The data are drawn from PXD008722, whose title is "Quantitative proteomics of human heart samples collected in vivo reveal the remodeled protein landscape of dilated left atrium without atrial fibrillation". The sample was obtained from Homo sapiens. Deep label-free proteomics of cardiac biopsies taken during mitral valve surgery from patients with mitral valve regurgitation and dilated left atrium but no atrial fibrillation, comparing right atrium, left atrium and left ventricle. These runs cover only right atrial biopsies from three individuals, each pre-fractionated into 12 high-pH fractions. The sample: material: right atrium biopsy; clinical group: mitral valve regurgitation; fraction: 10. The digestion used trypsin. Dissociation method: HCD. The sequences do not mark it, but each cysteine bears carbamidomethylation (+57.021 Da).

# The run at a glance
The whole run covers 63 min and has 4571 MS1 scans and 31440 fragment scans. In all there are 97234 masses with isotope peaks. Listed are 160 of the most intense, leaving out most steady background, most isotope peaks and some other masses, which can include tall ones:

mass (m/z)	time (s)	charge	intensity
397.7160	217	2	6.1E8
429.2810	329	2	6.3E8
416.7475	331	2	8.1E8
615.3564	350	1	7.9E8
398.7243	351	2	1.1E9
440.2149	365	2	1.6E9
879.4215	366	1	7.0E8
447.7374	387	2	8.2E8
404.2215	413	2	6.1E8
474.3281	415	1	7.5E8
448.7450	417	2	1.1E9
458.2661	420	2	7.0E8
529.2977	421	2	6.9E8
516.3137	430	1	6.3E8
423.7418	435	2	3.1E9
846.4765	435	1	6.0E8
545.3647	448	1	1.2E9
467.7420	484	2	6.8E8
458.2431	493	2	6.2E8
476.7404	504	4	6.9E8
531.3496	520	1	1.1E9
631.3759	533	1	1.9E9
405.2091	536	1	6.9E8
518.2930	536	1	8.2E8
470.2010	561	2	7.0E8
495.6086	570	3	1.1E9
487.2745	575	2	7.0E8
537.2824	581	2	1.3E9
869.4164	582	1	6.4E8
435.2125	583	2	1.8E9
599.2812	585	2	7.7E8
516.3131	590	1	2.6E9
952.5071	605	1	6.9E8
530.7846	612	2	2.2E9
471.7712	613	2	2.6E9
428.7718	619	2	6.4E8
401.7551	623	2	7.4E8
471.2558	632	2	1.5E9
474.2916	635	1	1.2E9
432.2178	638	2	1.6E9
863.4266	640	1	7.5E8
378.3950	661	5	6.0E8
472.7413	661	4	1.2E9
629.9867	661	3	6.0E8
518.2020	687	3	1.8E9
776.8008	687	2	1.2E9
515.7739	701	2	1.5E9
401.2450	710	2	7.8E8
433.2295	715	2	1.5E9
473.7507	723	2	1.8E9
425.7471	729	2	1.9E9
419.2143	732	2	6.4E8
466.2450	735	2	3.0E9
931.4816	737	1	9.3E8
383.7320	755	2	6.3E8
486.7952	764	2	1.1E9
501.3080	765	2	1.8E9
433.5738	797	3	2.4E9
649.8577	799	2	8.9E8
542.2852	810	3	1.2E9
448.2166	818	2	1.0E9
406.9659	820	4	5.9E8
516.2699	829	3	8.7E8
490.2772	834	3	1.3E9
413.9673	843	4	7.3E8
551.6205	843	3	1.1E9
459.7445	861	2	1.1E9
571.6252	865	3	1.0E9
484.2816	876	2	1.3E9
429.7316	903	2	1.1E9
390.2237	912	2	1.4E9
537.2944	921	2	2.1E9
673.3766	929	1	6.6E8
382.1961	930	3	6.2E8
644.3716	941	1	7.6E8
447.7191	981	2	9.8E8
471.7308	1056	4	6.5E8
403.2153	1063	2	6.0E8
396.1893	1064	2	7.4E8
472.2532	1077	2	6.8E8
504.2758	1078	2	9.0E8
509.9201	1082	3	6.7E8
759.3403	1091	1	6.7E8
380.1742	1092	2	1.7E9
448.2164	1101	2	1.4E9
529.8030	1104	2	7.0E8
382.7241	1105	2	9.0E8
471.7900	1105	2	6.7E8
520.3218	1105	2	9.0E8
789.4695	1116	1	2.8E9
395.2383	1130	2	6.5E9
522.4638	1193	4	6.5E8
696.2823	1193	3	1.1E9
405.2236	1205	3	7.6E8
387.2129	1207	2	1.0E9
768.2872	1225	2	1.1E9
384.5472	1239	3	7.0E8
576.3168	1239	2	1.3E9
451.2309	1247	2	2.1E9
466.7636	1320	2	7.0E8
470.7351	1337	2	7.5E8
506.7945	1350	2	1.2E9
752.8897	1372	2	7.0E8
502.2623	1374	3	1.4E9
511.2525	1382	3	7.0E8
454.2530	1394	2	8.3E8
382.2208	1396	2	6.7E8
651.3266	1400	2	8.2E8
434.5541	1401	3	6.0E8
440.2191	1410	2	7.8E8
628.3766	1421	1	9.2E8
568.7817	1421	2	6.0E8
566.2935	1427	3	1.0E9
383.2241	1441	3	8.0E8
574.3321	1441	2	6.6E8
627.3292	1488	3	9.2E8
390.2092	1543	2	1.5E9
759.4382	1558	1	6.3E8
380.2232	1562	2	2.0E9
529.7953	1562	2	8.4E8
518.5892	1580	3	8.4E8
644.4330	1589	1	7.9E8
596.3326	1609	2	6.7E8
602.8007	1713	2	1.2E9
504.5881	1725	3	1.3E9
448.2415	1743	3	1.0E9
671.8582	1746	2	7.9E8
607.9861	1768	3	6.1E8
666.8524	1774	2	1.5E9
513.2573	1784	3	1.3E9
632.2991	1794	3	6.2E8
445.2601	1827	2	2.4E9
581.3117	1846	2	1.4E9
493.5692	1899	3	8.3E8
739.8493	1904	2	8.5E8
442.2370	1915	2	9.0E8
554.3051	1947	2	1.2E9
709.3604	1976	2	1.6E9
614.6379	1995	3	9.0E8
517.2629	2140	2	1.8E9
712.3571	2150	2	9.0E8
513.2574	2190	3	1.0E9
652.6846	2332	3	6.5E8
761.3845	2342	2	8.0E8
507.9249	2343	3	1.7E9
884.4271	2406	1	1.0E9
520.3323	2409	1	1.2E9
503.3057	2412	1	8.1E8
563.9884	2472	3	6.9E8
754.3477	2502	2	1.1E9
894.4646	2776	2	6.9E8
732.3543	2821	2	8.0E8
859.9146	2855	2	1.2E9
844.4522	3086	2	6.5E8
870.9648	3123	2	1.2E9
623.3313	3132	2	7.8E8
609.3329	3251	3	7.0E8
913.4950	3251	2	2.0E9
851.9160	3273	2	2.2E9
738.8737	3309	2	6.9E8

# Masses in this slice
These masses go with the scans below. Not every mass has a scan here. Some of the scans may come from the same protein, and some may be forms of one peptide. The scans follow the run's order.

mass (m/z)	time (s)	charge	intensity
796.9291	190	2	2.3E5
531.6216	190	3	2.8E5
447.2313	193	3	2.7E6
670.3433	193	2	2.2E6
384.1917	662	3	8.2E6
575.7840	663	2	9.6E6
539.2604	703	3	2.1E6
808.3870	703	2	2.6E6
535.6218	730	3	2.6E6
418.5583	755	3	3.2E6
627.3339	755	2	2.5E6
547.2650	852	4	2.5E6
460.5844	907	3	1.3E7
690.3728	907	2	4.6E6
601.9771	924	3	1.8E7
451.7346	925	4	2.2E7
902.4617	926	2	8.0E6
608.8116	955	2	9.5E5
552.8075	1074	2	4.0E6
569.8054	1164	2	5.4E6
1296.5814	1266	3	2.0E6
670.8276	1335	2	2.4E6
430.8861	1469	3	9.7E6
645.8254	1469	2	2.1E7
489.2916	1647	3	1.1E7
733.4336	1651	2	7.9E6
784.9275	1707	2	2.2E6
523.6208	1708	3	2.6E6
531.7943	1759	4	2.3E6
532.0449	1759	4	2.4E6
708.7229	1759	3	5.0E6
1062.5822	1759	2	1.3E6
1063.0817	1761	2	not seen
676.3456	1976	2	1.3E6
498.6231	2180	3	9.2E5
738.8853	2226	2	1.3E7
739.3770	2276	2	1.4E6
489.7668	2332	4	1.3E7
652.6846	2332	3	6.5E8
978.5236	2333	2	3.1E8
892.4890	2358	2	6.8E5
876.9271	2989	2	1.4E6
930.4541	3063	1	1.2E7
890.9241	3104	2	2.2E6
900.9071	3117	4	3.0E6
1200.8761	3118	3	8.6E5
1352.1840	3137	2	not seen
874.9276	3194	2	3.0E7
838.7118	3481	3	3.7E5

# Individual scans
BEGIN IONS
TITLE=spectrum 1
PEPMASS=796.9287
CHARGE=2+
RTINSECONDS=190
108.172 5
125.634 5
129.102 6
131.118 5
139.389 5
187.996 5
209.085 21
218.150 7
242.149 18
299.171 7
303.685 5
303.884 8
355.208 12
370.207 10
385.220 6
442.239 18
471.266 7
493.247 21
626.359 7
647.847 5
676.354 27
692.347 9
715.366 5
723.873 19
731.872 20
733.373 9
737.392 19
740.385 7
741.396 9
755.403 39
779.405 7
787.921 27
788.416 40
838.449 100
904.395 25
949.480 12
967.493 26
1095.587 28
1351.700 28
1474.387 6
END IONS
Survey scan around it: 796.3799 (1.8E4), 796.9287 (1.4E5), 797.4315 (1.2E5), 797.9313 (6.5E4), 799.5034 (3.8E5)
Fragment annotation: 218.15 y2, 355.21 y3, 442.24 y4, 741.40 y7, 838.45 y8, 967.49 y9, 1095.59 y10, 647.85 y12(2+), 1351.70 y13, 676.35 y13(2+), 740.39 y14(2+), 242.15 b2, 299.17 b3, 370.21 b4, 626.36 b6, 755.40 b7, 723.87 b14(2+), 129.10 y1-H2O, 949.48 y9-H2O, 731.87 y14-NH3(2+), 737.39 b7-H2O, 715.37 b14-NH3(2+), 787.92 precursor-H2O(2+), 788.42 precursor-NH3(2+), 385.22 internal GAQK
Candidates, best first:
- IQGAQKEPGNKSHAK | near certain

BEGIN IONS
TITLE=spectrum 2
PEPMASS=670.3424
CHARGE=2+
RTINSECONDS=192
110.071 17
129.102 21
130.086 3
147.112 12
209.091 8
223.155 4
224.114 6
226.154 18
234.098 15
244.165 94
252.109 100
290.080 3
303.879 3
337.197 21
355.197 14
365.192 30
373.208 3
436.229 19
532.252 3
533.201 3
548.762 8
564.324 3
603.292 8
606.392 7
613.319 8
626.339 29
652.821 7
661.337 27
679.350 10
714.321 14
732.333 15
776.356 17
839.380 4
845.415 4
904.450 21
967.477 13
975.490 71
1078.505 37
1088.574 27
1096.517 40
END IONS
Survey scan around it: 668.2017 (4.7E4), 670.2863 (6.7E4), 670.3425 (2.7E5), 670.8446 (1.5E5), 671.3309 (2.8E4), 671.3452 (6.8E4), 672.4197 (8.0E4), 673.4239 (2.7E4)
Fragment annotation: 147.11 y1, 244.17 y2, 373.21 y3, 661.34 y5, 776.36 y6, 904.45 y7, 975.49 y8, 1088.57 y9, 613.32 y10(2+), 252.11 b3, 365.19 b4, 436.23 b5, 564.32 b6, 679.35 b7, 839.38 b8, 967.48 b9, 1096.52 b10, 548.76 b10(2+), 129.10 y1-H2O, 130.09 y1-NH3, 226.15 y2-H2O, 355.20 y3-H2O, 234.10 b3-H2O, 1078.51 b10-H2O, 224.11 a3, 337.20 a4, 532.25 internal KDCK, 533.20 internal DCKE, 110.07 imm H
Candidates, best first:
- GGHIAKDCKEPK | near certain

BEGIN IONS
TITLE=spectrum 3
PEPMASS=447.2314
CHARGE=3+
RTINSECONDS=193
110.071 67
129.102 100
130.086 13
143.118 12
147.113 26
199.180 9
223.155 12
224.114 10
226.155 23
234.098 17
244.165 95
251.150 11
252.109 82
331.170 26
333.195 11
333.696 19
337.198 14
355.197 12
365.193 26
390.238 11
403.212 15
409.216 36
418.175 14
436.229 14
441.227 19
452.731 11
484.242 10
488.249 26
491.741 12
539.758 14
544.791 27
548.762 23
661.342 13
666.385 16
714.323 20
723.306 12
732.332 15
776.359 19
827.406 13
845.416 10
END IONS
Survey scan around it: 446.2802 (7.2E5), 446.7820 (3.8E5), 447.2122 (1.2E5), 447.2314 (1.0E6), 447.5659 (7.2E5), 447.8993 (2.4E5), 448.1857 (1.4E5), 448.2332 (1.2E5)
Same neutral mass as scan 2, in a different charge state and at about the same time. Recurring here: that scan's b3, b4, b5, b10(2+), y1, y2 and y6.
Fragment annotation: 147.11 y1, 244.17 y2, 331.17 y5(2+), 776.36 y6, 452.73 y7(2+), 488.25 y8(2+), 544.79 y9(2+), 409.22 y10(3+), 252.11 b3, 365.19 b4, 436.23 b5, 484.24 b9(2+), 548.76 b10(2+), 129.10 y1-H2O, 130.09 y1-NH3, 226.16 y2-H2O, 355.20 y3-H2O, 234.10 b3-H2O, 539.76 b10-H2O(2+), 224.11 a3, 337.20 a4, 441.23 precursor-H2O(3+), 223.16 internal HI-CO, 251.15 internal HI, 418.18 internal CKE, 110.07 imm H
Candidates, best first:
- GGHIAKDCKEPK | near certain

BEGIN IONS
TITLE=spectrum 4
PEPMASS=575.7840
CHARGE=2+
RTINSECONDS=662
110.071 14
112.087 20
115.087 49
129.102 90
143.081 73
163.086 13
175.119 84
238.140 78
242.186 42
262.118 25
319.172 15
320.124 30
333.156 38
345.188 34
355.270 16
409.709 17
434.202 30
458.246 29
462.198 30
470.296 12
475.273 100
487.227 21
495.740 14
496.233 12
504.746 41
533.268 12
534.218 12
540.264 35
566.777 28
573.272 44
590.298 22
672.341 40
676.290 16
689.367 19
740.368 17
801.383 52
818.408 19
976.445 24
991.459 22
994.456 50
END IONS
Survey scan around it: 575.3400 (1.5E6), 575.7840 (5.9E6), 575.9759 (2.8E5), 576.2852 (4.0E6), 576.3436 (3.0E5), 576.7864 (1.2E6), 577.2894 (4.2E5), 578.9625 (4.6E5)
Fragment annotation: 175.12 y1, 475.27 y4, 590.30 y5, 689.37 y6, 345.19 y6(2+), 818.41 y7, 409.71 y7(2+), 504.75 y8(2+), 540.26 y9(2+), 143.08 b2, 333.16 b3, 462.20 b4, 676.29 b6, 976.45 b9, 458.25 y4-NH3, 573.27 y5-NH3, 672.34 y6-NH3, 801.38 y7-NH3, 991.46 y8-NH3, 495.74 y8-H2O(2+), 496.23 y8-NH3(2+), 115.09 a2, 434.20 a4, 566.78 precursor-H2O(2+), 262.12 internal AW[Trp->Kynurenin], 320.12 internal W[Trp->Kynurenin]E, 534.22 internal W[Trp->Kynurenin]EVD, 112.09 imm R-NH3
Candidates, best first:
- AAW[Trp->Kynurenin]EVDSGRR | very likely

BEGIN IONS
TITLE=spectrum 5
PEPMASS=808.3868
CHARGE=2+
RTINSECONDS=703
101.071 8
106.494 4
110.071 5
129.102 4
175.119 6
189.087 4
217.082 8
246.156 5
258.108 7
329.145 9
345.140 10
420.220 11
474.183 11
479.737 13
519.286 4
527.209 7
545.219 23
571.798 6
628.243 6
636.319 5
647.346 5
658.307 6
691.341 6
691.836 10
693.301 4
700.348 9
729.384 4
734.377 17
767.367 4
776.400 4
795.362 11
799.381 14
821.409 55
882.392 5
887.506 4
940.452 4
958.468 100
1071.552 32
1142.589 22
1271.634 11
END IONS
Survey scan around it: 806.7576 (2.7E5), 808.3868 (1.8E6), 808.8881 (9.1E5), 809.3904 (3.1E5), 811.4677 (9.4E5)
Fragment annotation: 175.12 y1, 420.22 y4, 519.29 y5, 647.35 y6, 734.38 y7, 821.41 y8, 958.47 y9, 479.74 y9(2+), 1071.55 y10, 1142.59 y11, 571.80 y11(2+), 1271.63 y12, 636.32 y12(2+), 700.35 y13(2+), 217.08 b2, 345.14 b3, 474.18 b4, 545.22 b5, 658.31 b6, 795.36 b7, 882.39 b8, 940.45 y9-H2O, 691.34 y13-H2O(2+), 691.84 y13-NH3(2+), 527.21 b5-H2O, 189.09 a2, 767.37 a7, 799.38 precursor-H2O(2+), 258.11 internal EQ, 329.15 internal QEA, 101.07 imm Q, 110.07 imm H
Candidates, best first:
- SEQEAIHSSQVGTSR | near certain

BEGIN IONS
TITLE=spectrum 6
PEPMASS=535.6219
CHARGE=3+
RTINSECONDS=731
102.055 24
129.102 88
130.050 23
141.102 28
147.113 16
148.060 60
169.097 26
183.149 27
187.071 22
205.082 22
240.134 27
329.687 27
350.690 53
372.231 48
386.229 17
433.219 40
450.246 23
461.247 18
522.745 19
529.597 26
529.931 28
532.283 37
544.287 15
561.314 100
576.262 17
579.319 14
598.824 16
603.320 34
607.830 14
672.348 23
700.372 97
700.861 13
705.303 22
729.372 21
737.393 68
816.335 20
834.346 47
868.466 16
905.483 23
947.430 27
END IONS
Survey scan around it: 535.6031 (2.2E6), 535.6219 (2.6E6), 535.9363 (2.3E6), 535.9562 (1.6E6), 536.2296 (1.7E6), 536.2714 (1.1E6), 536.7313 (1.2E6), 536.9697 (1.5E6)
Fragment annotation: 461.25 y5, 532.28 y6, 603.32 y7, 700.37 y8, 350.69 y8(2+), 868.47 y10, 737.39 b9, 905.48 b11, 240.13 internal APA
Candidates, best first:
- GAGTKGPPAPAPAASGAAR | very likely

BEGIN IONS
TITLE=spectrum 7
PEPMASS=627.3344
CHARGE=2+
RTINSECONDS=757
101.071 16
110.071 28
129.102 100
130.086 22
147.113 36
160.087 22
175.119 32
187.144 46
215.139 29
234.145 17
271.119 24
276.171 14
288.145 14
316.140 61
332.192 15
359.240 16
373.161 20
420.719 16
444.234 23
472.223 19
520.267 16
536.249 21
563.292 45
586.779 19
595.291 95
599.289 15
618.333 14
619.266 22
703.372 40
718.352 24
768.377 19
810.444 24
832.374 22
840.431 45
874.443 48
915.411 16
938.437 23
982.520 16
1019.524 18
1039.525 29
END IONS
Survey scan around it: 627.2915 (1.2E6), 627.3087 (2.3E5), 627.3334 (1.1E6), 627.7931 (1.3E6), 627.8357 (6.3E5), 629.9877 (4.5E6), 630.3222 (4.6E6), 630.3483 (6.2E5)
Fragment annotation: 175.12 y1, 359.24 y3, 703.37 y6, 840.43 y7, 420.72 y7(2+), 1039.53 y9, 520.27 y9(2+), 215.14 b2, 187.14 a2, 618.33 precursor-H2O(2+), 101.07 imm Q, 110.07 imm H
Candidates, best first:
- TLAQHTQDIAR | near certain

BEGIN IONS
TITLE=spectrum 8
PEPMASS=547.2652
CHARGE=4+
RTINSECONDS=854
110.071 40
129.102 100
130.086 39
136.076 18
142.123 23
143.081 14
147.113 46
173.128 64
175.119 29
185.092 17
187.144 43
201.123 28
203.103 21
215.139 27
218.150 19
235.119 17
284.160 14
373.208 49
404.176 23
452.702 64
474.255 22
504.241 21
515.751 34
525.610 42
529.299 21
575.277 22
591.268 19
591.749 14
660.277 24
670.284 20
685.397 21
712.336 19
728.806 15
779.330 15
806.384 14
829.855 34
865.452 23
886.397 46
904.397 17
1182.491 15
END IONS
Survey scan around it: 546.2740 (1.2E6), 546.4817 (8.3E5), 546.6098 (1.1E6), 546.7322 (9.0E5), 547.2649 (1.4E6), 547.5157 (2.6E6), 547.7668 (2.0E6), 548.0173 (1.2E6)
Fragment annotation: 147.11 y1, 504.24 y5, 575.28 y6, 712.34 y7, 1182.49 y10, 591.75 y10(2+), 660.28 y11(2+), 728.81 y12(2+), 779.33 y13(2+), 829.86 y14(2+), 886.40 y15(2+), 591.27 y15(3+), 215.14 b2, 806.38 b13(2+), 129.10 y1-H2O, 130.09 y1-NH3, 187.14 a2, 110.07 imm H
Candidates, best first:
- LTTVLTTHHHW[Dioxidation]DHAGGNEK | very likely

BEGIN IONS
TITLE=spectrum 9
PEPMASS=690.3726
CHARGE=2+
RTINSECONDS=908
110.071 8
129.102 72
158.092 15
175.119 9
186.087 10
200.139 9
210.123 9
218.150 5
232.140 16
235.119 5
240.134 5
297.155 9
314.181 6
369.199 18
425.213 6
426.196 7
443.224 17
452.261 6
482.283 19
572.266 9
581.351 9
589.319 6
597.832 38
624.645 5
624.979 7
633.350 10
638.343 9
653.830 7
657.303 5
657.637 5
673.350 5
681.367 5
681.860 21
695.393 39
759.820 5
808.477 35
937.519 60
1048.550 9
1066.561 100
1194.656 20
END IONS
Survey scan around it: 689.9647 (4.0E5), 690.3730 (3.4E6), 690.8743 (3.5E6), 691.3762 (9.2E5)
Fragment annotation: 175.12 y1, 232.14 y2, 369.20 y3, 482.28 y4, 581.35 y5, 695.39 y6, 808.48 y7, 937.52 y8, 1066.56 y9, 1194.66 y10, 597.83 y10(2+), 633.35 y11(2+), 186.09 b2, 314.18 b3, 443.22 b4, 572.27 b5, 1048.55 y9-H2O, 589.32 y10-NH3(2+), 297.16 b3-NH3, 425.21 b4-H2O, 426.20 b4-NH3, 158.09 a2, 681.37 precursor-H2O(2+), 681.86 precursor-NH3(2+), 200.14 internal AK, 110.07 imm H
Candidates, best first:
- NAKEEINVLHGR | near certain

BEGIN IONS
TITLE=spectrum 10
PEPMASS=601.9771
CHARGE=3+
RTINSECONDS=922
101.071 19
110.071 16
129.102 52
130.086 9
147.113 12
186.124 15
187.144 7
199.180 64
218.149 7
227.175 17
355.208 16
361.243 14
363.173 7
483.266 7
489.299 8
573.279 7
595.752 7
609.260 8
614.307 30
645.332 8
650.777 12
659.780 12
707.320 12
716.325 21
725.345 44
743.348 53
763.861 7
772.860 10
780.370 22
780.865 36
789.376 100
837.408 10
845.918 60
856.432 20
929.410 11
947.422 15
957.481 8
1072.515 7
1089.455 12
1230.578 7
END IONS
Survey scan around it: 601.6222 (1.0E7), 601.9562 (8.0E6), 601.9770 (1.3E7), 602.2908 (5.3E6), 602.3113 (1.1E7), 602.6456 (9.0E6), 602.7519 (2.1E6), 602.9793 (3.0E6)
Fragment annotation: 147.11 y1, 361.24 y3, 489.30 y4, 645.33 y10(2+), 725.35 y11(2+), 789.38 y12(2+), 845.92 y13(2+), 227.18 b2, 772.86 b12(2+), 129.10 y1-H2O, 130.09 y1-NH3, 780.37 y12-H2O(2+), 780.87 y12-NH3(2+), 837.41 y13-NH3(2+), 763.86 b12-H2O(2+), 199.18 a2, 101.07 imm Q, 110.07 imm H
Candidates, best first:
- ILQCYRENTHQTLK | near certain
Probable second peptide in the scan: GKGMQAGTDTLEMQHAK, 3+, precursor 601.62. Ions: 186.12 b2, 218.15 y2, 355.21 y3, 483.27 y4, 573.28 b6, 614.31 y5, 743.35 y6, 856.43 y7, 947.42 b10, 957.48 y8, 1230.58 y11

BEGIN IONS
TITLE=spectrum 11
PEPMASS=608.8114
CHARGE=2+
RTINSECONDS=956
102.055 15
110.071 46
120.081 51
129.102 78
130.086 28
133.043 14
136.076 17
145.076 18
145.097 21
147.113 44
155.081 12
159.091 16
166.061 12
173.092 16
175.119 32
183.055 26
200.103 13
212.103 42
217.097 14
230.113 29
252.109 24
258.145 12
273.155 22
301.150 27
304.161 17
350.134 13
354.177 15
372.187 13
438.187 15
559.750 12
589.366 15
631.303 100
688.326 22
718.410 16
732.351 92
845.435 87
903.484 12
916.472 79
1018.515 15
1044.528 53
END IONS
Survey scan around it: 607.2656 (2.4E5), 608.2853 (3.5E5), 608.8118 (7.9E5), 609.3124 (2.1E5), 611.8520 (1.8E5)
Fragment annotation: 175.12 y1, 304.16 y2, 631.30 y5, 732.35 y6, 845.44 y7, 916.47 y8, 1044.53 y10, 173.09 b2, 230.11 b3, 301.15 b4, 372.19 b5, 155.08 b2-H2O, 212.10 b3-H2O, 354.18 b5-H2O, 145.10 a2, 273.16 a4, 200.10 internal GAA, 102.06 imm E
Candidates, best first:
- ATGAALTPTEER | near certain

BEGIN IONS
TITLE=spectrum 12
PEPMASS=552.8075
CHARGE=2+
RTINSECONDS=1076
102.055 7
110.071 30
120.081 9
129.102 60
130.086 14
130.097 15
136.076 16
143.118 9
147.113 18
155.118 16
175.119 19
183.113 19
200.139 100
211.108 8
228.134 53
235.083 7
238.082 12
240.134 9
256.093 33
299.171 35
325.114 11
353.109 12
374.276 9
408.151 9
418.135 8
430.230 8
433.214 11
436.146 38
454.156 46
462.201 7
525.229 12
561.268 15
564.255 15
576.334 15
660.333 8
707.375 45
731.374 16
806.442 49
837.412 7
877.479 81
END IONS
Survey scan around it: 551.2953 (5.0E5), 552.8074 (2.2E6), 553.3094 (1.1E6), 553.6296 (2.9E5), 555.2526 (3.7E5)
Fragment annotation: 147.11 y1, 374.28 y3, 576.33 y5, 707.38 y6, 806.44 y7, 877.48 y8, 228.13 b2, 299.17 b3, 129.10 y1-H2O, 130.09 y1-NH3, 211.11 b2-NH3, 200.14 a2, 430.23 internal SDKV, 462.20 internal MSDK
Candidates, best first:
- NLAVMSDKVK | near certain

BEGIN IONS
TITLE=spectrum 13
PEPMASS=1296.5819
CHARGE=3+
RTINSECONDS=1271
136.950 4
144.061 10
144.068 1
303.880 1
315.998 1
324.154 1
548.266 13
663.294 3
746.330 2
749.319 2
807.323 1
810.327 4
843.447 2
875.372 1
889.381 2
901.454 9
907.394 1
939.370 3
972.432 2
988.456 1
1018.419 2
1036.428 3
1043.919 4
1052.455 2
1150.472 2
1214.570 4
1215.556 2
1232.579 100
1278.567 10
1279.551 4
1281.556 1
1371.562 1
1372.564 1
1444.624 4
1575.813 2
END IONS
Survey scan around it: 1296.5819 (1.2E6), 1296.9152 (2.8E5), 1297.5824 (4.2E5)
Fragment annotation: none made
Candidates, best first: none found

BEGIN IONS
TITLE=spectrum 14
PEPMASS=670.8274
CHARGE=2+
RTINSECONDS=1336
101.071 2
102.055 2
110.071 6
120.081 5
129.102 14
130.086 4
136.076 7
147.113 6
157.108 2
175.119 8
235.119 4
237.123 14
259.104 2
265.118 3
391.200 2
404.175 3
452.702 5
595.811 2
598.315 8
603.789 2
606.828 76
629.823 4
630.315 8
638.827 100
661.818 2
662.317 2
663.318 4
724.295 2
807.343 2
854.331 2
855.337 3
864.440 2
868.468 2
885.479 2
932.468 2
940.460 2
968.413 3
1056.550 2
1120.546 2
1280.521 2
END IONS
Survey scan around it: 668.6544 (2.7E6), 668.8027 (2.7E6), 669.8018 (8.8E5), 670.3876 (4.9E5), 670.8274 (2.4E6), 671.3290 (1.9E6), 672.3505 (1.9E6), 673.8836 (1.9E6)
Fragment annotation: 175.12 y1, 932.47 b8, 157.11 y1-H2O, 1120.55 y10-CH4SO, 868.47 b8-CH4SO, 638.83 precursor-CH4SO(2+), 661.82 precursor-H2O(2+), 662.32 precursor-NH3(2+), 102.06 imm E
Candidates, best first:
- RMALLM[Oxidation]AEM[Oxidation]SR | toss-up
- RM[Oxidation]ALLMAEM[Oxidation]SR | long shot
Too few site-determining ions to place the modification firmly.

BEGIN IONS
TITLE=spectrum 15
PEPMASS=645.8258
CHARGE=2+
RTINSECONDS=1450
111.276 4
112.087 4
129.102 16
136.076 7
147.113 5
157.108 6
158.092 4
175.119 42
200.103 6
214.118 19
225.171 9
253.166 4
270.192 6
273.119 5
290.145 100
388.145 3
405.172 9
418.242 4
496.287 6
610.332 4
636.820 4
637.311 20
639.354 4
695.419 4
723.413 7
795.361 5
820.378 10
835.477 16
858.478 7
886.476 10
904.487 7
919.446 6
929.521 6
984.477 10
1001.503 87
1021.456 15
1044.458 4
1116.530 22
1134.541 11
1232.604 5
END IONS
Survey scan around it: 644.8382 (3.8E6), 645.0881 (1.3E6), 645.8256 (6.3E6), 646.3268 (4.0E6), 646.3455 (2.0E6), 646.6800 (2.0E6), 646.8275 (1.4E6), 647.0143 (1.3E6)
Fragment annotation: 175.12 y1, 290.15 y2, 405.17 y3, 795.36 y6, 1021.46 y8, 1134.54 y9, 270.19 b2, 496.29 b4, 610.33 b5, 723.41 b6, 886.48 b7, 1001.50 b8, 1116.53 b9, 157.11 y1-H2O, 158.09 y1-NH3, 273.12 y2-NH3, 388.15 y3-NH3, 253.17 b2-NH3, 984.48 b8-NH3, 695.42 a6, 858.48 a7, 636.82 precursor-H2O(2+), 637.31 precursor-NH3(2+), 112.09 imm R-NH3, 136.08 imm Y
Candidates, best first:
- RLPENLYN[Deamidated]DR | near certain

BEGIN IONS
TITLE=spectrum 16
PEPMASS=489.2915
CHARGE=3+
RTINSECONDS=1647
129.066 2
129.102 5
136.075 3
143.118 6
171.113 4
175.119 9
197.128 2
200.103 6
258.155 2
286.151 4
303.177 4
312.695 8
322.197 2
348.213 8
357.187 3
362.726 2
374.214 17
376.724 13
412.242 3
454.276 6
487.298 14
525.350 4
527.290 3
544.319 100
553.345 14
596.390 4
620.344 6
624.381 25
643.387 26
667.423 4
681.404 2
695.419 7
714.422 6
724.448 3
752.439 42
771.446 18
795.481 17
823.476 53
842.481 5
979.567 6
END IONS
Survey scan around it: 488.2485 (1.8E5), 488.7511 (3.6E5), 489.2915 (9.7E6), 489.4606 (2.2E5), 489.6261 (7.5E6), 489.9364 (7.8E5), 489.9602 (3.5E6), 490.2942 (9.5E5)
Fragment annotation: 175.12 y1, 303.18 y2, 374.21 y3, 487.30 y4, 544.32 y5, 643.39 y6, 322.20 y6(2+), 714.42 y7, 771.45 y8, 842.48 y9, 258.16 b2, 454.28 b4, 553.35 b5, 624.38 b6, 312.70 b6(2+), 695.42 b7, 348.21 b7(2+), 752.44 b8, 376.72 b8(2+), 823.48 b9, 412.24 b9(2+), 979.57 b11, 286.15 y2-NH3, 357.19 y3-NH3, 527.29 y5-NH3, 525.35 a5, 596.39 a6, 667.42 a7, 724.45 a8, 795.48 a9, 129.07 internal AG, 143.12 internal VA-CO, 171.11 internal VA, 197.13 internal PV, 200.10 internal AQ
Candidates, best first:
- TRPVVAAGAVGLAQR | near certain

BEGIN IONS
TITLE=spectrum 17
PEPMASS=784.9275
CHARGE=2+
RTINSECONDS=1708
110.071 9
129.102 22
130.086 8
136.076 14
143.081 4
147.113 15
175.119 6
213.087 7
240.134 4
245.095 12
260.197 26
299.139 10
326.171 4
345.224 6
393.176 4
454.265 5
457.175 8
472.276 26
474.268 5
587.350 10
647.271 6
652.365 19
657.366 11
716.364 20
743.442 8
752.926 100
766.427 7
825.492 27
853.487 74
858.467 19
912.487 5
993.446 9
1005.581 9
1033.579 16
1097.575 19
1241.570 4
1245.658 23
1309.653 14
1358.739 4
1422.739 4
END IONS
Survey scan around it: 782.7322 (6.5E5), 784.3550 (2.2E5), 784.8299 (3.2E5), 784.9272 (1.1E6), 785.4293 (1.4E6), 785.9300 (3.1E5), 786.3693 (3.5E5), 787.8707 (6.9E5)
Fragment annotation: 147.11 y1, 260.20 y2, 472.28 y4, 716.36 y6, 912.49 y8, 657.37 b6, 853.49 b8, 1097.58 b10, 1309.65 b12, 1422.74 b13, 129.10 y1-H2O, 130.09 y1-NH3, 454.27 y4-H2O, 652.37 y6-CH4SO, 1033.58 b10-CH4SO, 1245.66 b12-CH4SO, 1358.74 b13-CH4SO, 825.49 a8, 752.93 precursor-CH4SO(2+), 326.17 internal PDL, 457.18 internal PM[Oxidation]PD
Candidates, best first:
- SRLQTAPVPM[Oxidation]PDLK | very likely

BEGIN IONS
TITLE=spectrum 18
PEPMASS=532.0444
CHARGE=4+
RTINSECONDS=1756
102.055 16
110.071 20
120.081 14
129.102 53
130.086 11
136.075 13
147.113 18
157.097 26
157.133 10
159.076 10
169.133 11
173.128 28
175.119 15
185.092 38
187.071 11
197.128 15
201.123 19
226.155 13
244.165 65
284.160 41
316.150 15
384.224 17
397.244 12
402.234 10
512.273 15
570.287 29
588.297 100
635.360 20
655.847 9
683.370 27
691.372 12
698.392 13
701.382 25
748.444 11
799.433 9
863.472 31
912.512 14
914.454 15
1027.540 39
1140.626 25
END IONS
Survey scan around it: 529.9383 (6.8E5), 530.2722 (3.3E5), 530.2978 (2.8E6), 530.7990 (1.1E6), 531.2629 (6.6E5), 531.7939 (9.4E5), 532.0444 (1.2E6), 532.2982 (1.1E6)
Fragment annotation: 147.11 y1, 244.17 y2, 402.23 y4, 588.30 y6, 701.38 y7, 185.09 b2, 284.16 b3, 397.24 b4, 512.27 b5, 655.85 b13(2+), 129.10 y1-H2O, 130.09 y1-NH3, 226.16 y2-H2O, 384.22 y4-H2O, 570.29 y6-H2O, 683.37 y7-H2O, 157.10 a2, 159.08 internal TG, 169.13 internal PV-CO, 187.07 internal GE, 197.13 internal PV, 102.06 imm E
Candidates, best first:
- SPVLDTKPKETGGILGEGTPK at M+1 | near certain

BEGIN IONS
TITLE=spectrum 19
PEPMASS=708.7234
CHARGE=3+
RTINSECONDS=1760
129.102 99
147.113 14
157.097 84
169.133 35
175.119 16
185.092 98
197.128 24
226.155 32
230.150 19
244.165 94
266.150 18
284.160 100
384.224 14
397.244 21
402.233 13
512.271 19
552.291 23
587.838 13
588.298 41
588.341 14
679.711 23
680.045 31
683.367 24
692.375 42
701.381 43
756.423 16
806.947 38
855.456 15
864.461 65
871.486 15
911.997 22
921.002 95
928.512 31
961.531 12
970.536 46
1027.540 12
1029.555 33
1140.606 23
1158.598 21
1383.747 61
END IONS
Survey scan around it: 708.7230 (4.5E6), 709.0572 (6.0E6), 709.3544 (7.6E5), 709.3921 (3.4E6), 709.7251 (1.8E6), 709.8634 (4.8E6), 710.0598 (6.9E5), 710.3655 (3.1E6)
Fragment annotation: 147.11 y1, 244.17 y2, 402.23 y4, 588.30 y6, 701.38 y7, 871.49 y9, 928.51 y10, 1029.56 y11, 1158.60 y12, 1383.75 y14, 692.38 y14(2+), 756.42 y15(2+), 806.95 y16(2+), 864.46 y17(2+), 921.00 y18(2+), 970.54 y19(2+), 679.71 y20(3+), 185.09 b2, 284.16 b3, 397.24 b4, 512.27 b5, 129.10 y1-H2O, 226.16 y2-H2O, 384.22 y4-H2O, 683.37 y7-H2O, 855.46 y17-H2O(2+), 912.00 y18-H2O(2+), 961.53 y19-H2O(2+), 266.15 b3-H2O, 157.10 a2, 169.13 internal PV-CO, 197.13 internal PV, 230.15 internal TK, 680.05 y20(3+) isotope
Candidates, best first:
- SPVLDTKPKETGGILGEGTPK | near certain

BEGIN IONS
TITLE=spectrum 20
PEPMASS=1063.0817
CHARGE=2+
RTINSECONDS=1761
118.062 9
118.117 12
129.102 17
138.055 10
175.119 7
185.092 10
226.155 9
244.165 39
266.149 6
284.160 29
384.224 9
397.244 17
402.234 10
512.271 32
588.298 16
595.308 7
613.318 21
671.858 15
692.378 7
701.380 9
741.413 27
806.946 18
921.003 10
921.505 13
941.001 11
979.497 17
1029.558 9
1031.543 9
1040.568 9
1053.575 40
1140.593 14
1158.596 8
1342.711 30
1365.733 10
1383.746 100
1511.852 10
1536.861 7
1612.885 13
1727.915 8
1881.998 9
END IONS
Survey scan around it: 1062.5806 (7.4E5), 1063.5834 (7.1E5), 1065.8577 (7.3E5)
Fragment annotation: 244.17 y2, 402.23 y4, 588.30 y6, 701.38 y7, 1029.56 y11, 1158.60 y12, 1383.75 y14, 692.38 y14(2+), 1511.85 y15, 1612.89 y16, 806.95 y16(2+), 1727.92 y17, 921.00 y18(2+), 185.09 b2, 284.16 b3, 397.24 b4, 512.27 b5, 613.32 b6, 741.41 b7, 1536.86 b15, 941.00 b19(2+), 129.10 y1-H2O, 226.16 y2-H2O, 384.22 y4-H2O, 1140.59 y12-H2O, 1365.73 y14-H2O, 266.15 b3-H2O, 595.31 b6-H2O, 1053.58 precursor-H2O(2+), 921.51 y18(2+) isotope
Candidates, best first:
- SPVLDTKPKETGGILGEGTPK at M+1 | near certain

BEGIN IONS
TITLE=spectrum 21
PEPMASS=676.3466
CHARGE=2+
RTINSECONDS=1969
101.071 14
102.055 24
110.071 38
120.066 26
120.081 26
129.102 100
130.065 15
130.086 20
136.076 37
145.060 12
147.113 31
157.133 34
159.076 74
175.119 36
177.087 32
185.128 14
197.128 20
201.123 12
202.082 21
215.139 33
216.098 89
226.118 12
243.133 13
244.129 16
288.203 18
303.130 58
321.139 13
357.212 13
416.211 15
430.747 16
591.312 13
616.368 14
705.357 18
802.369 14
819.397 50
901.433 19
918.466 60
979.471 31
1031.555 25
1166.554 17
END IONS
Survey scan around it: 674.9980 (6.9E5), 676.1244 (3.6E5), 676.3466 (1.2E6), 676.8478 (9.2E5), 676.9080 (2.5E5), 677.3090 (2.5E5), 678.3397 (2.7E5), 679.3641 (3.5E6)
Fragment annotation: 120.07 y1, 177.09 y2, 321.14 y4, 244.13 b2, 357.21 b3, 591.31 b5, 705.36 b6, 819.40 b7, 918.47 b8, 1031.56 b9, 102.06 y1-H2O, 159.08 y2-H2O, 216.10 y3-H2O, 303.13 y4-H2O, 416.21 y5-H2O, 226.12 b2-H2O, 802.37 b7-NH3, 901.43 b8-NH3, 145.06 internal SG, 201.12 internal LS, 202.08 internal SGG, 136.08 imm Y
Candidates, best first:
- KDLYANNVLSGGT | near certain

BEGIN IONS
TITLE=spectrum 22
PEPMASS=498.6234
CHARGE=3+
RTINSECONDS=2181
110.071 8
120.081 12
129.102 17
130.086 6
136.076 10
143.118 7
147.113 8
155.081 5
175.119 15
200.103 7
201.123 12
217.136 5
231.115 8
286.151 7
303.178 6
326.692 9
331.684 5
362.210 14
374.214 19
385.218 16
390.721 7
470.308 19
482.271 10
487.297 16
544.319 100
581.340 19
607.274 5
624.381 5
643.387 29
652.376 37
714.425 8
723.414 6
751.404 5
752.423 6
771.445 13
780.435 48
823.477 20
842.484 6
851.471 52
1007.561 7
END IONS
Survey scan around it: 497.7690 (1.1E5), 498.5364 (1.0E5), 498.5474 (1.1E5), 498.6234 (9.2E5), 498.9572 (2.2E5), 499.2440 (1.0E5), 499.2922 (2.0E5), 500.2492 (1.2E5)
Relative to scan 16, the neutral mass is about 28.00 Da heavier. Shared peaks include that scan's y2, y3, y4, y5, y6, y7, y8 and y9. Shifted by that mass, divided by the ion's charge: that scan's b2 to 286.15, b4 to 482.27, b5 to 581.34, b6 to 652.38, b6(2+) to 326.69.
Fragment annotation: 175.12 y1, 303.18 y2, 374.21 y3, 487.30 y4, 544.32 y5, 643.39 y6, 714.43 y7, 771.45 y8, 842.48 y9, 286.15 b2, 482.27 b4, 581.34 b5, 652.38 b6, 326.69 b6(2+), 723.41 b7, 362.21 b7(2+), 780.44 b8, 390.72 b8(2+), 851.47 b9, 1007.56 b11, 624.38 a6, 823.48 a9, 200.10 internal AQ
Candidates, best first:
- [Formyl]-TRPVVAAGAVGLAQR | likely
- T[Formyl]RPVVAAGAVGLAQR | long shot
Too few site-determining ions to place the modification firmly.

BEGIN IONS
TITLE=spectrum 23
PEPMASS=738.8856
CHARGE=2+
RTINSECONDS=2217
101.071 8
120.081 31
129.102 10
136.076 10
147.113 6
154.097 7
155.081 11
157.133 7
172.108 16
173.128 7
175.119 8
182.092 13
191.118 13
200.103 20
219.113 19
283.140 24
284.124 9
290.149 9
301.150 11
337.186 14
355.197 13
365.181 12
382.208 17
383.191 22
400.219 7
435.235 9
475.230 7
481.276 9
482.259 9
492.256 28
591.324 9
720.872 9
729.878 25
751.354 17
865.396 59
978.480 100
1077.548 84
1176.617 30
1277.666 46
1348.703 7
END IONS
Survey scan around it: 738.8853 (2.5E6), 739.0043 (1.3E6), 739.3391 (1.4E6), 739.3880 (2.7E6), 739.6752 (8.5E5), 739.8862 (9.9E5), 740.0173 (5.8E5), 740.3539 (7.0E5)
Fragment annotation: 175.12 y1, 435.24 y3, 492.26 y4, 591.32 y5, 751.35 y6, 865.40 y7, 978.48 y8, 1077.55 y9, 1176.62 y10, 1277.67 y11, 1348.70 y12, 200.10 b2, 301.15 b3, 400.22 b4, 475.23 y4-NH3, 182.09 b2-H2O, 283.14 b3-H2O, 284.12 b3-NH3, 382.21 b4-H2O, 383.19 b4-NH3, 481.28 b5-H2O, 482.26 b5-NH3, 101.07 a1, 172.11 a2, 729.88 precursor-H2O(2+), 155.08 internal GP, 136.08 imm Y
Candidates, best first:
- QATVVLNCVGPYR | near certain

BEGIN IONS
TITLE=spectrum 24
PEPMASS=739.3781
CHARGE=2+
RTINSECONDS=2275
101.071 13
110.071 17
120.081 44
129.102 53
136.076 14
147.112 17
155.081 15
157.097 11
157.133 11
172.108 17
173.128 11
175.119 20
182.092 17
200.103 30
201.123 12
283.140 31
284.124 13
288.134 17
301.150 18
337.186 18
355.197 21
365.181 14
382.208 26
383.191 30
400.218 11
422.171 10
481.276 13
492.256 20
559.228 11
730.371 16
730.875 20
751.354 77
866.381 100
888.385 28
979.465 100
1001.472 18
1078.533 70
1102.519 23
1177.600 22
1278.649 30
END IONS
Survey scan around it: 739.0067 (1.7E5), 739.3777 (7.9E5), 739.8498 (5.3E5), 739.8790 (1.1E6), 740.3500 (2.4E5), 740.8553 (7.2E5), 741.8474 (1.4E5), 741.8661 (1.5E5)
Relative to scan 23, the neutral mass is about 0.99 Da heavier. The peaks in common include that scan's b2, b3, b4, y1, y4 and y6. Moved by the same mass: that scan's y7 to 866.38, y8 to 979.47, y9 to 1078.53, y10 to 1177.60, y11 to 1278.65.
Fragment annotation: 175.12 y1, 492.26 y4, 751.35 y6, 866.38 y7, 979.47 y8, 1078.53 y9, 1177.60 y10, 1278.65 y11, 200.10 b2, 301.15 b3, 400.22 b4, 182.09 b2-H2O, 283.14 b3-H2O, 284.12 b3-NH3, 382.21 b4-H2O, 383.19 b4-NH3, 481.28 b5-H2O, 101.07 a1, 172.11 a2, 730.37 precursor-H2O(2+), 129.10 internal VG-CO, 155.08 internal GP, 157.10 internal VG, 173.13 internal TV-CO, 201.12 internal TV, 136.08 imm Y, 730.88 precursor-H2O(2+) isotope
Candidates, best first:
- QATVVLN[Deamidated]CVGPYR | near certain

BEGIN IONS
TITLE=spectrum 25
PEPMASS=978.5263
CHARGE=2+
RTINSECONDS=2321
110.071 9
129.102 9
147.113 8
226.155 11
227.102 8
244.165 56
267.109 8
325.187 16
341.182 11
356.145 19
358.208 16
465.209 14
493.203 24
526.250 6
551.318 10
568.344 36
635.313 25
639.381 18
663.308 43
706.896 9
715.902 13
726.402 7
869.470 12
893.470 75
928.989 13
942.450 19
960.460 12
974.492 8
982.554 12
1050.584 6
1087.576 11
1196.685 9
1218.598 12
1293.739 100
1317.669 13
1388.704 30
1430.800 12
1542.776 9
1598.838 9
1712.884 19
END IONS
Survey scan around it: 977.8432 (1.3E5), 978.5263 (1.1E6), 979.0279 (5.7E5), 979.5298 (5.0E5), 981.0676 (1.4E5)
Fragment annotation: 147.11 y1, 244.17 y2, 358.21 y3, 568.34 y5, 639.38 y6, 869.47 y8, 982.55 y9, 1196.69 y11, 1293.74 y12, 1430.80 y13, 715.90 y13(2+), 893.47 y16(2+), 928.99 y17(2+), 526.25 b5, 663.31 b6, 974.49 b9, 1087.58 b10, 1317.67 b12, 1388.70 b13, 1598.84 b15, 1712.88 b16, 129.10 y1-H2O, 226.16 y2-H2O, 341.18 y3-NH3, 551.32 y5-NH3, 706.90 y13-H2O(2+), 635.31 a6, 227.10 internal PE, 267.11 internal EH, 325.19 internal PLN, 356.15 internal PEE, 465.21 internal EHPT, 493.20 internal PEEH, 110.07 imm H
Candidates, best first:
- VAPEEHPTLLTEAPLNPK | near certain

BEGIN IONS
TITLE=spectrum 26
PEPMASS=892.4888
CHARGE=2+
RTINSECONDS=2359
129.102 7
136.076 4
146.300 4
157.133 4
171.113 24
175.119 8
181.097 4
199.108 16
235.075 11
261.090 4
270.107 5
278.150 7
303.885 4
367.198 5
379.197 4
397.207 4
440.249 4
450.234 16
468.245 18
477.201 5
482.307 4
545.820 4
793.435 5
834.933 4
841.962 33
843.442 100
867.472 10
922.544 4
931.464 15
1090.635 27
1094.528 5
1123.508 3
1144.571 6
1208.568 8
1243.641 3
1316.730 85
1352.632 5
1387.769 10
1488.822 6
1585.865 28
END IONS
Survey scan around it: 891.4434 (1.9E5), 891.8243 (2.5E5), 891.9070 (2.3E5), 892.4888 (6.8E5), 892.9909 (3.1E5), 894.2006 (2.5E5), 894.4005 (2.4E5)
Fragment annotation: 175.12 y1, 482.31 y4, 922.54 y9, 1090.64 y11, 545.82 y11(2+), 1316.73 y13, 1387.77 y14, 1488.82 y15, 1585.87 y16, 793.44 y16(2+), 841.96 y17(2+), 199.11 b2, 397.21 b4, 468.25 b5, 181.10 b2-H2O, 278.15 b3-H2O, 379.20 b4-H2O, 450.23 b5-H2O, 171.11 a2, 440.25 a5, 367.20 internal PPTA
Candidates, best first:
- TPPTAPEPAAAVQAPLPR | near certain

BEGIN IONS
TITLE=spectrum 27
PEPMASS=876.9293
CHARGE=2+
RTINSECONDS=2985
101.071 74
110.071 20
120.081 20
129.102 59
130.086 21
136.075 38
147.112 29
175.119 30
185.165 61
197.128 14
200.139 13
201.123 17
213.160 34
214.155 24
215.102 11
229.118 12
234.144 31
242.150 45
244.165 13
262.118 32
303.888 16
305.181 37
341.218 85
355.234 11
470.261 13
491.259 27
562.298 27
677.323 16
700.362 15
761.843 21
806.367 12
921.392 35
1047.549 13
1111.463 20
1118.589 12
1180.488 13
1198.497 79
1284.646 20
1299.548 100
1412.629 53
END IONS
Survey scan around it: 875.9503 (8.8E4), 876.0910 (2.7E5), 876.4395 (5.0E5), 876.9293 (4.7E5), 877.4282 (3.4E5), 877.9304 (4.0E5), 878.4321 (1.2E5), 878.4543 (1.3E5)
Fragment annotation: 147.11 y1, 234.14 y2, 305.18 y3, 491.26 y4, 562.30 y5, 677.32 y6, 806.37 y7, 921.39 y8, 1111.46 y9, 1198.50 y10, 1299.55 y11, 1412.63 y12, 213.16 b2, 341.22 b3, 129.10 y1-H2O, 130.09 y1-NH3, 1180.49 y10-H2O, 761.84 y13-H2O(2+), 185.17 a2, 214.16 internal LQ-CO, 242.15 internal LQ, 355.23 internal LQL, 101.07 imm Q
Candidates, best first:
- VLQLTSW[Trp->Kynurenin]DEDAWASK | very likely

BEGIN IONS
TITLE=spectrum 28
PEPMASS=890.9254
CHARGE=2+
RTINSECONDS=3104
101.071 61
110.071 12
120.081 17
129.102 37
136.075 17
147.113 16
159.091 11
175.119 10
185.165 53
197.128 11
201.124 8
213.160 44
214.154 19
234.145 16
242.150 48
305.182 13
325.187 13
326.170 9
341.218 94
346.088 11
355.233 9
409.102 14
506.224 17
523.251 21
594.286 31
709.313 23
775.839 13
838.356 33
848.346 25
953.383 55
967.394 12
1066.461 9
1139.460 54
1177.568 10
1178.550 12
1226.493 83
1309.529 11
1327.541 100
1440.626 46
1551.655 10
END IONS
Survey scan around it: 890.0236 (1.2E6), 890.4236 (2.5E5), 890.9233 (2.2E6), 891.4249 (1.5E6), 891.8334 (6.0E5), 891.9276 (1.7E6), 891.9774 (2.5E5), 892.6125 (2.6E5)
Relative to scan 27, this peptide measures about 27.99 Da heavier. Shared peaks include scan 27's b2, b3, y1, y2 and y3. Shifted by that mass: scan 27's y9 to 1139.46, y10 to 1226.49, y11 to 1327.54, y12 to 1440.63.
Fragment annotation: 147.11 y1, 234.15 y2, 305.18 y3, 523.25 y4, 594.29 y5, 709.31 y6, 838.36 y7, 953.38 y8, 1139.46 y9, 1226.49 y10, 1327.54 y11, 1440.63 y12, 213.16 b2, 341.22 b3, 129.10 y1-H2O, 506.22 y4-NH3, 1309.53 y11-H2O, 1551.66 y13-NH3, 775.84 y13-H2O(2+), 185.17 a2, 214.15 internal LQ-CO, 242.15 internal LQ, 355.23 internal LQL, 101.07 imm Q, 159.09 imm W
Candidates, best first:
- VLQLTSWDEDAW[Dioxidation]ASK | very likely

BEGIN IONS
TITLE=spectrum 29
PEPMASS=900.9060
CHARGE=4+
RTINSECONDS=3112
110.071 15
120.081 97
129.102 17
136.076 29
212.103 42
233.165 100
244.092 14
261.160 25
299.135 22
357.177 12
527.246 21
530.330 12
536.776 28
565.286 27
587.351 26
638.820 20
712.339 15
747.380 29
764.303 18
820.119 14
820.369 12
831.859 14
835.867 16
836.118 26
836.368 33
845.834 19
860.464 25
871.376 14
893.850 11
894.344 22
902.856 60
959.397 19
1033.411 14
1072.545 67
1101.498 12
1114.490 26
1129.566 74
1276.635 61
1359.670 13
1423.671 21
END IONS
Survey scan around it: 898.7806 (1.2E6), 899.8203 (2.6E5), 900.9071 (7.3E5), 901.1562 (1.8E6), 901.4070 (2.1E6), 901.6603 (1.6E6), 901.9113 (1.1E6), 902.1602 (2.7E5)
Fragment annotation: 530.33 y5, 587.35 y6, 747.38 y7, 860.46 y8, 1072.55 y10, 536.78 y10(2+), 1129.57 y11, 565.29 y11(2+), 1276.64 y12, 638.82 y12(2+), 1423.67 y13, 712.34 y13(2+), 1101.50 y20(2+), 835.87 y30(4+), 261.16 b2, 129.10 y1-H2O, 1359.67 y13-CH4SO, 233.17 a2, 212.10 internal PN, 244.09 internal DQ, 299.14 internal PNS, 357.18 internal LDQ, 527.25 internal PNSLD, 110.07 imm H, 120.08 imm F, 136.08 imm Y, 836.12 y30(4+) isotope, 836.37 y30(4+) 2nd isotope
Candidates, best first:
- LFPNSLDQTDMHGDSEYNIM[Oxidation]FGPDICGPGTKK | very likely

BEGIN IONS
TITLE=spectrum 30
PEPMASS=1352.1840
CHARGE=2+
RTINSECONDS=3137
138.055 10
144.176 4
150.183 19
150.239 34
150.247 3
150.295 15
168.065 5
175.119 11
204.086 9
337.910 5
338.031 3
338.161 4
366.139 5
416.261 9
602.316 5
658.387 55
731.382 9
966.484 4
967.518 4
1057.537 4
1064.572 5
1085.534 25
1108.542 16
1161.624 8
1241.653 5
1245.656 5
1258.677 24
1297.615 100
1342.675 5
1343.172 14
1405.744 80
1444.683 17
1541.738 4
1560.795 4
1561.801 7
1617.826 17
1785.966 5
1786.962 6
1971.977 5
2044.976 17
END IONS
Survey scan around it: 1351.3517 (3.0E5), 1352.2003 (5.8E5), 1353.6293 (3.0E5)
Fragment annotation: 175.12 y1, 416.26 y3, 658.39 y5, 967.52 y8, 1064.57 y9, 1161.62 y10, 1258.68 y11, 1405.74 y12, 1617.83 y14, 1971.98 y17, 731.38 b6, 1085.53 b9, 1297.62 b11, 1444.68 b12, 1541.74 b13, 2044.98 b18, 1241.65 y11-NH3, 1057.54 a9, 1342.68 precursor-H2O(2+), 1343.17 precursor-NH3(2+)
Candidates, best first:
- VREAFQPQEPDFPPPPPDLEQLR at M+1 | very likely

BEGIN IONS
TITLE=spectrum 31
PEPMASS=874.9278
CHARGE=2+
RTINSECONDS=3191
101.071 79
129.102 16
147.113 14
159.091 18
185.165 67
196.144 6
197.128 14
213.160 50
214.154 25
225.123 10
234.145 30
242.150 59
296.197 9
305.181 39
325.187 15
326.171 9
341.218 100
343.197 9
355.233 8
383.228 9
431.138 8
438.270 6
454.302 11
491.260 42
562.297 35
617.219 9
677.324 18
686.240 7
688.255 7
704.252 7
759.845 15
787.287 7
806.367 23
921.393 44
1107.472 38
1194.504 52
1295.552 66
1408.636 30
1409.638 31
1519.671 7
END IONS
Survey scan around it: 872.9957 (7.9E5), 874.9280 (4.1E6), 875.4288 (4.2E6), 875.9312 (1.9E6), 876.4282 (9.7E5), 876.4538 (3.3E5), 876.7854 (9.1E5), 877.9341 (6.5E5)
Compared with scan 27, the neutral mass is about 4.00 Da lighter. The peaks in common include scan 27's y1, y2, y3, y4, y5, y6, y7 and y8. Shifted by that mass: scan 27's y9 to 1107.47, y10 to 1194.50, y11 to 1295.55, y12 to 1408.64.
Fragment annotation: 147.11 y1, 234.15 y2, 305.18 y3, 491.26 y4, 562.30 y5, 677.32 y6, 806.37 y7, 921.39 y8, 1107.47 y9, 1194.50 y10, 1295.55 y11, 1408.64 y12, 213.16 b2, 341.22 b3, 454.30 b4, 129.10 y1-H2O, 1519.67 y13-NH3, 759.85 y13-H2O(2+), 185.17 a2, 214.15 internal LQ-CO, 242.15 internal LQ, 325.19 internal QLT-H2O, 343.20 internal QLT, 355.23 internal LQL, 431.14 internal DEDA, 101.07 imm Q, 159.09 imm W, 1409.64 y12 isotope
Candidates, best first:
- VLQLTSWDEDAWASK | near certain

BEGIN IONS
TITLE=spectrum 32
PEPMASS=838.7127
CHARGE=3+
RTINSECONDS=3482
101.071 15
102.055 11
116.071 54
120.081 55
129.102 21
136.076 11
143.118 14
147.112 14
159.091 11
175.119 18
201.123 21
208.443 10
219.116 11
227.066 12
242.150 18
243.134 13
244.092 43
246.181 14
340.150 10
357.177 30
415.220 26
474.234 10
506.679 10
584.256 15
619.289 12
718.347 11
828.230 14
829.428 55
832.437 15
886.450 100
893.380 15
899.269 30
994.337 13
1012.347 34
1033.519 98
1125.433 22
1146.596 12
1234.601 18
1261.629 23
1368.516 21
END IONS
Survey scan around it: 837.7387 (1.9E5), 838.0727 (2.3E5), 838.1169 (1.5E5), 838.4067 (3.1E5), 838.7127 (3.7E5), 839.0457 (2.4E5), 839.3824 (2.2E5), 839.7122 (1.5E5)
Fragment annotation: 147.11 y1, 246.18 y2, 619.29 y5, 829.43 y7, 415.22 y7(2+), 886.45 y8, 1033.52 y9, 1146.60 y10, 1261.63 y11, 828.23 b7, 899.27 b8, 1012.35 b9, 1125.43 b10, 1368.52 b12, 129.10 y1-H2O, 994.34 b9-H2O, 242.15 internal LQ, 243.13 internal LE, 244.09 internal QD, 357.18 internal LQD, 584.26 internal PLEED, 101.07 imm Q, 102.06 imm E, 120.08 imm F
Candidates, best first:
- ASSDCCM[Oxidation]ALLQDIFGPLEEDVK | near certain

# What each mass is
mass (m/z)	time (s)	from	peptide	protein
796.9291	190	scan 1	IQGAQKEPGNKSHAK	GOLGB1
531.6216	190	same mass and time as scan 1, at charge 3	IQGAQKEPGNKSHAK	GOLGB1
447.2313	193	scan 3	GGHIAKDCKEPK	CNBP
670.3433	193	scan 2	GGHIAKDCKEPK	CNBP
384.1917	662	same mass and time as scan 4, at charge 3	AAW[Trp->Kynurenin]EVDSGRR	ACADM
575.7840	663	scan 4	AAW[Trp->Kynurenin]EVDSGRR	ACADM
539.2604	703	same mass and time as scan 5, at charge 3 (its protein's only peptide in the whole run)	SEQEAIHSSQVGTSR	XIRP2 (rests on one peptide)
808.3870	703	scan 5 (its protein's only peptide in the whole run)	SEQEAIHSSQVGTSR	XIRP2 (rests on one peptide)
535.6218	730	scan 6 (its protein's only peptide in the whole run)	GAGTKGPPAPAPAASGAAR	PAQR9 (rests on one peptide)
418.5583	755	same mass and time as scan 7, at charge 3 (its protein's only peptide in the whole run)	TLAQHTQDIAR	EMILIN3 (rests on one peptide)
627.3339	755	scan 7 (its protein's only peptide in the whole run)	TLAQHTQDIAR	EMILIN3 (rests on one peptide)
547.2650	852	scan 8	LTTVLTTHHHW[Dioxidation]DHAGGNEK	HAGH
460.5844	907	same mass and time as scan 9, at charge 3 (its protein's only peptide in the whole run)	NAKEEINVLHGR	FGL2 (rests on one peptide)
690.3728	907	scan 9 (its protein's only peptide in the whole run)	NAKEEINVLHGR	FGL2 (rests on one peptide)
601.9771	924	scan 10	ILQCYRENTHQTLK	CHCHD3
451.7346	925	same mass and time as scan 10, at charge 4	ILQCYRENTHQTLK	CHCHD3
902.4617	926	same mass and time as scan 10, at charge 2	ILQCYRENTHQTLK	CHCHD3
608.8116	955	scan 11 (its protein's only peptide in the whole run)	ATGAALTPTEER	MYO9B (rests on one peptide)
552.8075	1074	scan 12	NLAVMSDKVK	SPTA1
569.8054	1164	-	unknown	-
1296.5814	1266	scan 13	unknown	-
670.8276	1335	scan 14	RMALLM[Oxidation]AEM[Oxidation]SR (only a guess)	VCL, if the peptide is right
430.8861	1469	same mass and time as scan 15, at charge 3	RLPENLYN[Deamidated]DR	UQCRB
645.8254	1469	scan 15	RLPENLYN[Deamidated]DR	UQCRB
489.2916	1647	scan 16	TRPVVAAGAVGLAQR	ACADM
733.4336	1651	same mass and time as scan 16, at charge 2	TRPVVAAGAVGLAQR	ACADM
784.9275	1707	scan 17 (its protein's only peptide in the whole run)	SRLQTAPVPM[Oxidation]PDLK	MAPT (rests on one peptide)
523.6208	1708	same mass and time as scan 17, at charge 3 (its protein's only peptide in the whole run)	SRLQTAPVPM[Oxidation]PDLK	MAPT (rests on one peptide)
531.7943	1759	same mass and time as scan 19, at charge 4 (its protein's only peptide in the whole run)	SPVLDTKPKETGGILGEGTPK	CLCC1 (rests on one peptide)
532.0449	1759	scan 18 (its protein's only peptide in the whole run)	SPVLDTKPKETGGILGEGTPK at M+1	CLCC1 (rests on one peptide)
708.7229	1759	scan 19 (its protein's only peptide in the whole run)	SPVLDTKPKETGGILGEGTPK	CLCC1 (rests on one peptide)
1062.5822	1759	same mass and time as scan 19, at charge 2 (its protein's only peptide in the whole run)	SPVLDTKPKETGGILGEGTPK	CLCC1 (rests on one peptide)
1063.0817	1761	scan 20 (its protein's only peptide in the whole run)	SPVLDTKPKETGGILGEGTPK at M+1	CLCC1 (rests on one peptide)
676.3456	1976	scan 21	KDLYANNVLSGGT	ACTA2 (or a close relative)
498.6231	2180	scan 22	[Formyl]-TRPVVAAGAVGLAQR (uncertain)	ACADM, if the peptide is right
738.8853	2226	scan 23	QATVVLNCVGPYR	SCCPDH
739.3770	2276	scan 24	QATVVLN[Deamidated]CVGPYR	SCCPDH
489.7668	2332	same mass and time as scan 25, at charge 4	VAPEEHPTLLTEAPLNPK	ACTA2 (or a close relative)
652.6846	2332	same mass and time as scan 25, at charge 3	VAPEEHPTLLTEAPLNPK	ACTA2 (or a close relative)
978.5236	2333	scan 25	VAPEEHPTLLTEAPLNPK	ACTA2 (or a close relative)
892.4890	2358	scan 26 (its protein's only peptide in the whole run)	TPPTAPEPAAAVQAPLPR	PROB1 (rests on one peptide)
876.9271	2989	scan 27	VLQLTSW[Trp->Kynurenin]DEDAWASK	VCL
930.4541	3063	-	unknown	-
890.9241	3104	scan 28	VLQLTSWDEDAW[Dioxidation]ASK	VCL
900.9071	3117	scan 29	LFPNSLDQTDMHGDSEYNIM[Oxidation]FGPDICGPGTKK	CALR
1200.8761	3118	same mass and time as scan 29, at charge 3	LFPNSLDQTDMHGDSEYNIM[Oxidation]FGPDICGPGTKK	CALR
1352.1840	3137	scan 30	VREAFQPQEPDFPPPPPDLEQLR at M+1	VCL
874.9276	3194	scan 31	VLQLTSWDEDAWASK	VCL
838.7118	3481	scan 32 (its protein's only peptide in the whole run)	ASSDCCM[Oxidation]ALLQDIFGPLEEDVK	GBP2 (rests on one peptide)

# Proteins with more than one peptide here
- Scans 4 and 16: 2 peptides of Medium-chain specific acyl-CoA dehydrogenase, mitochondrial (ACADM, P11310). These scans cover residues 280-294 and 340-349 of its 421 residues. Scan 22 may belong here too.
- Scans 21 and 25: 2 peptides of Actin, aortic smooth muscle (ACTA2, P62736). These scans cover residues 98-115 and 293-305 of its 377 residues. Each could also come from a close relative.
- Scans 27, 28, 30 and 31: 2 peptides of Vinculin (VCL, P18206). These scans cover residues 247-261 and 831-853 of its 1134 residues. Scan 14 may belong here too.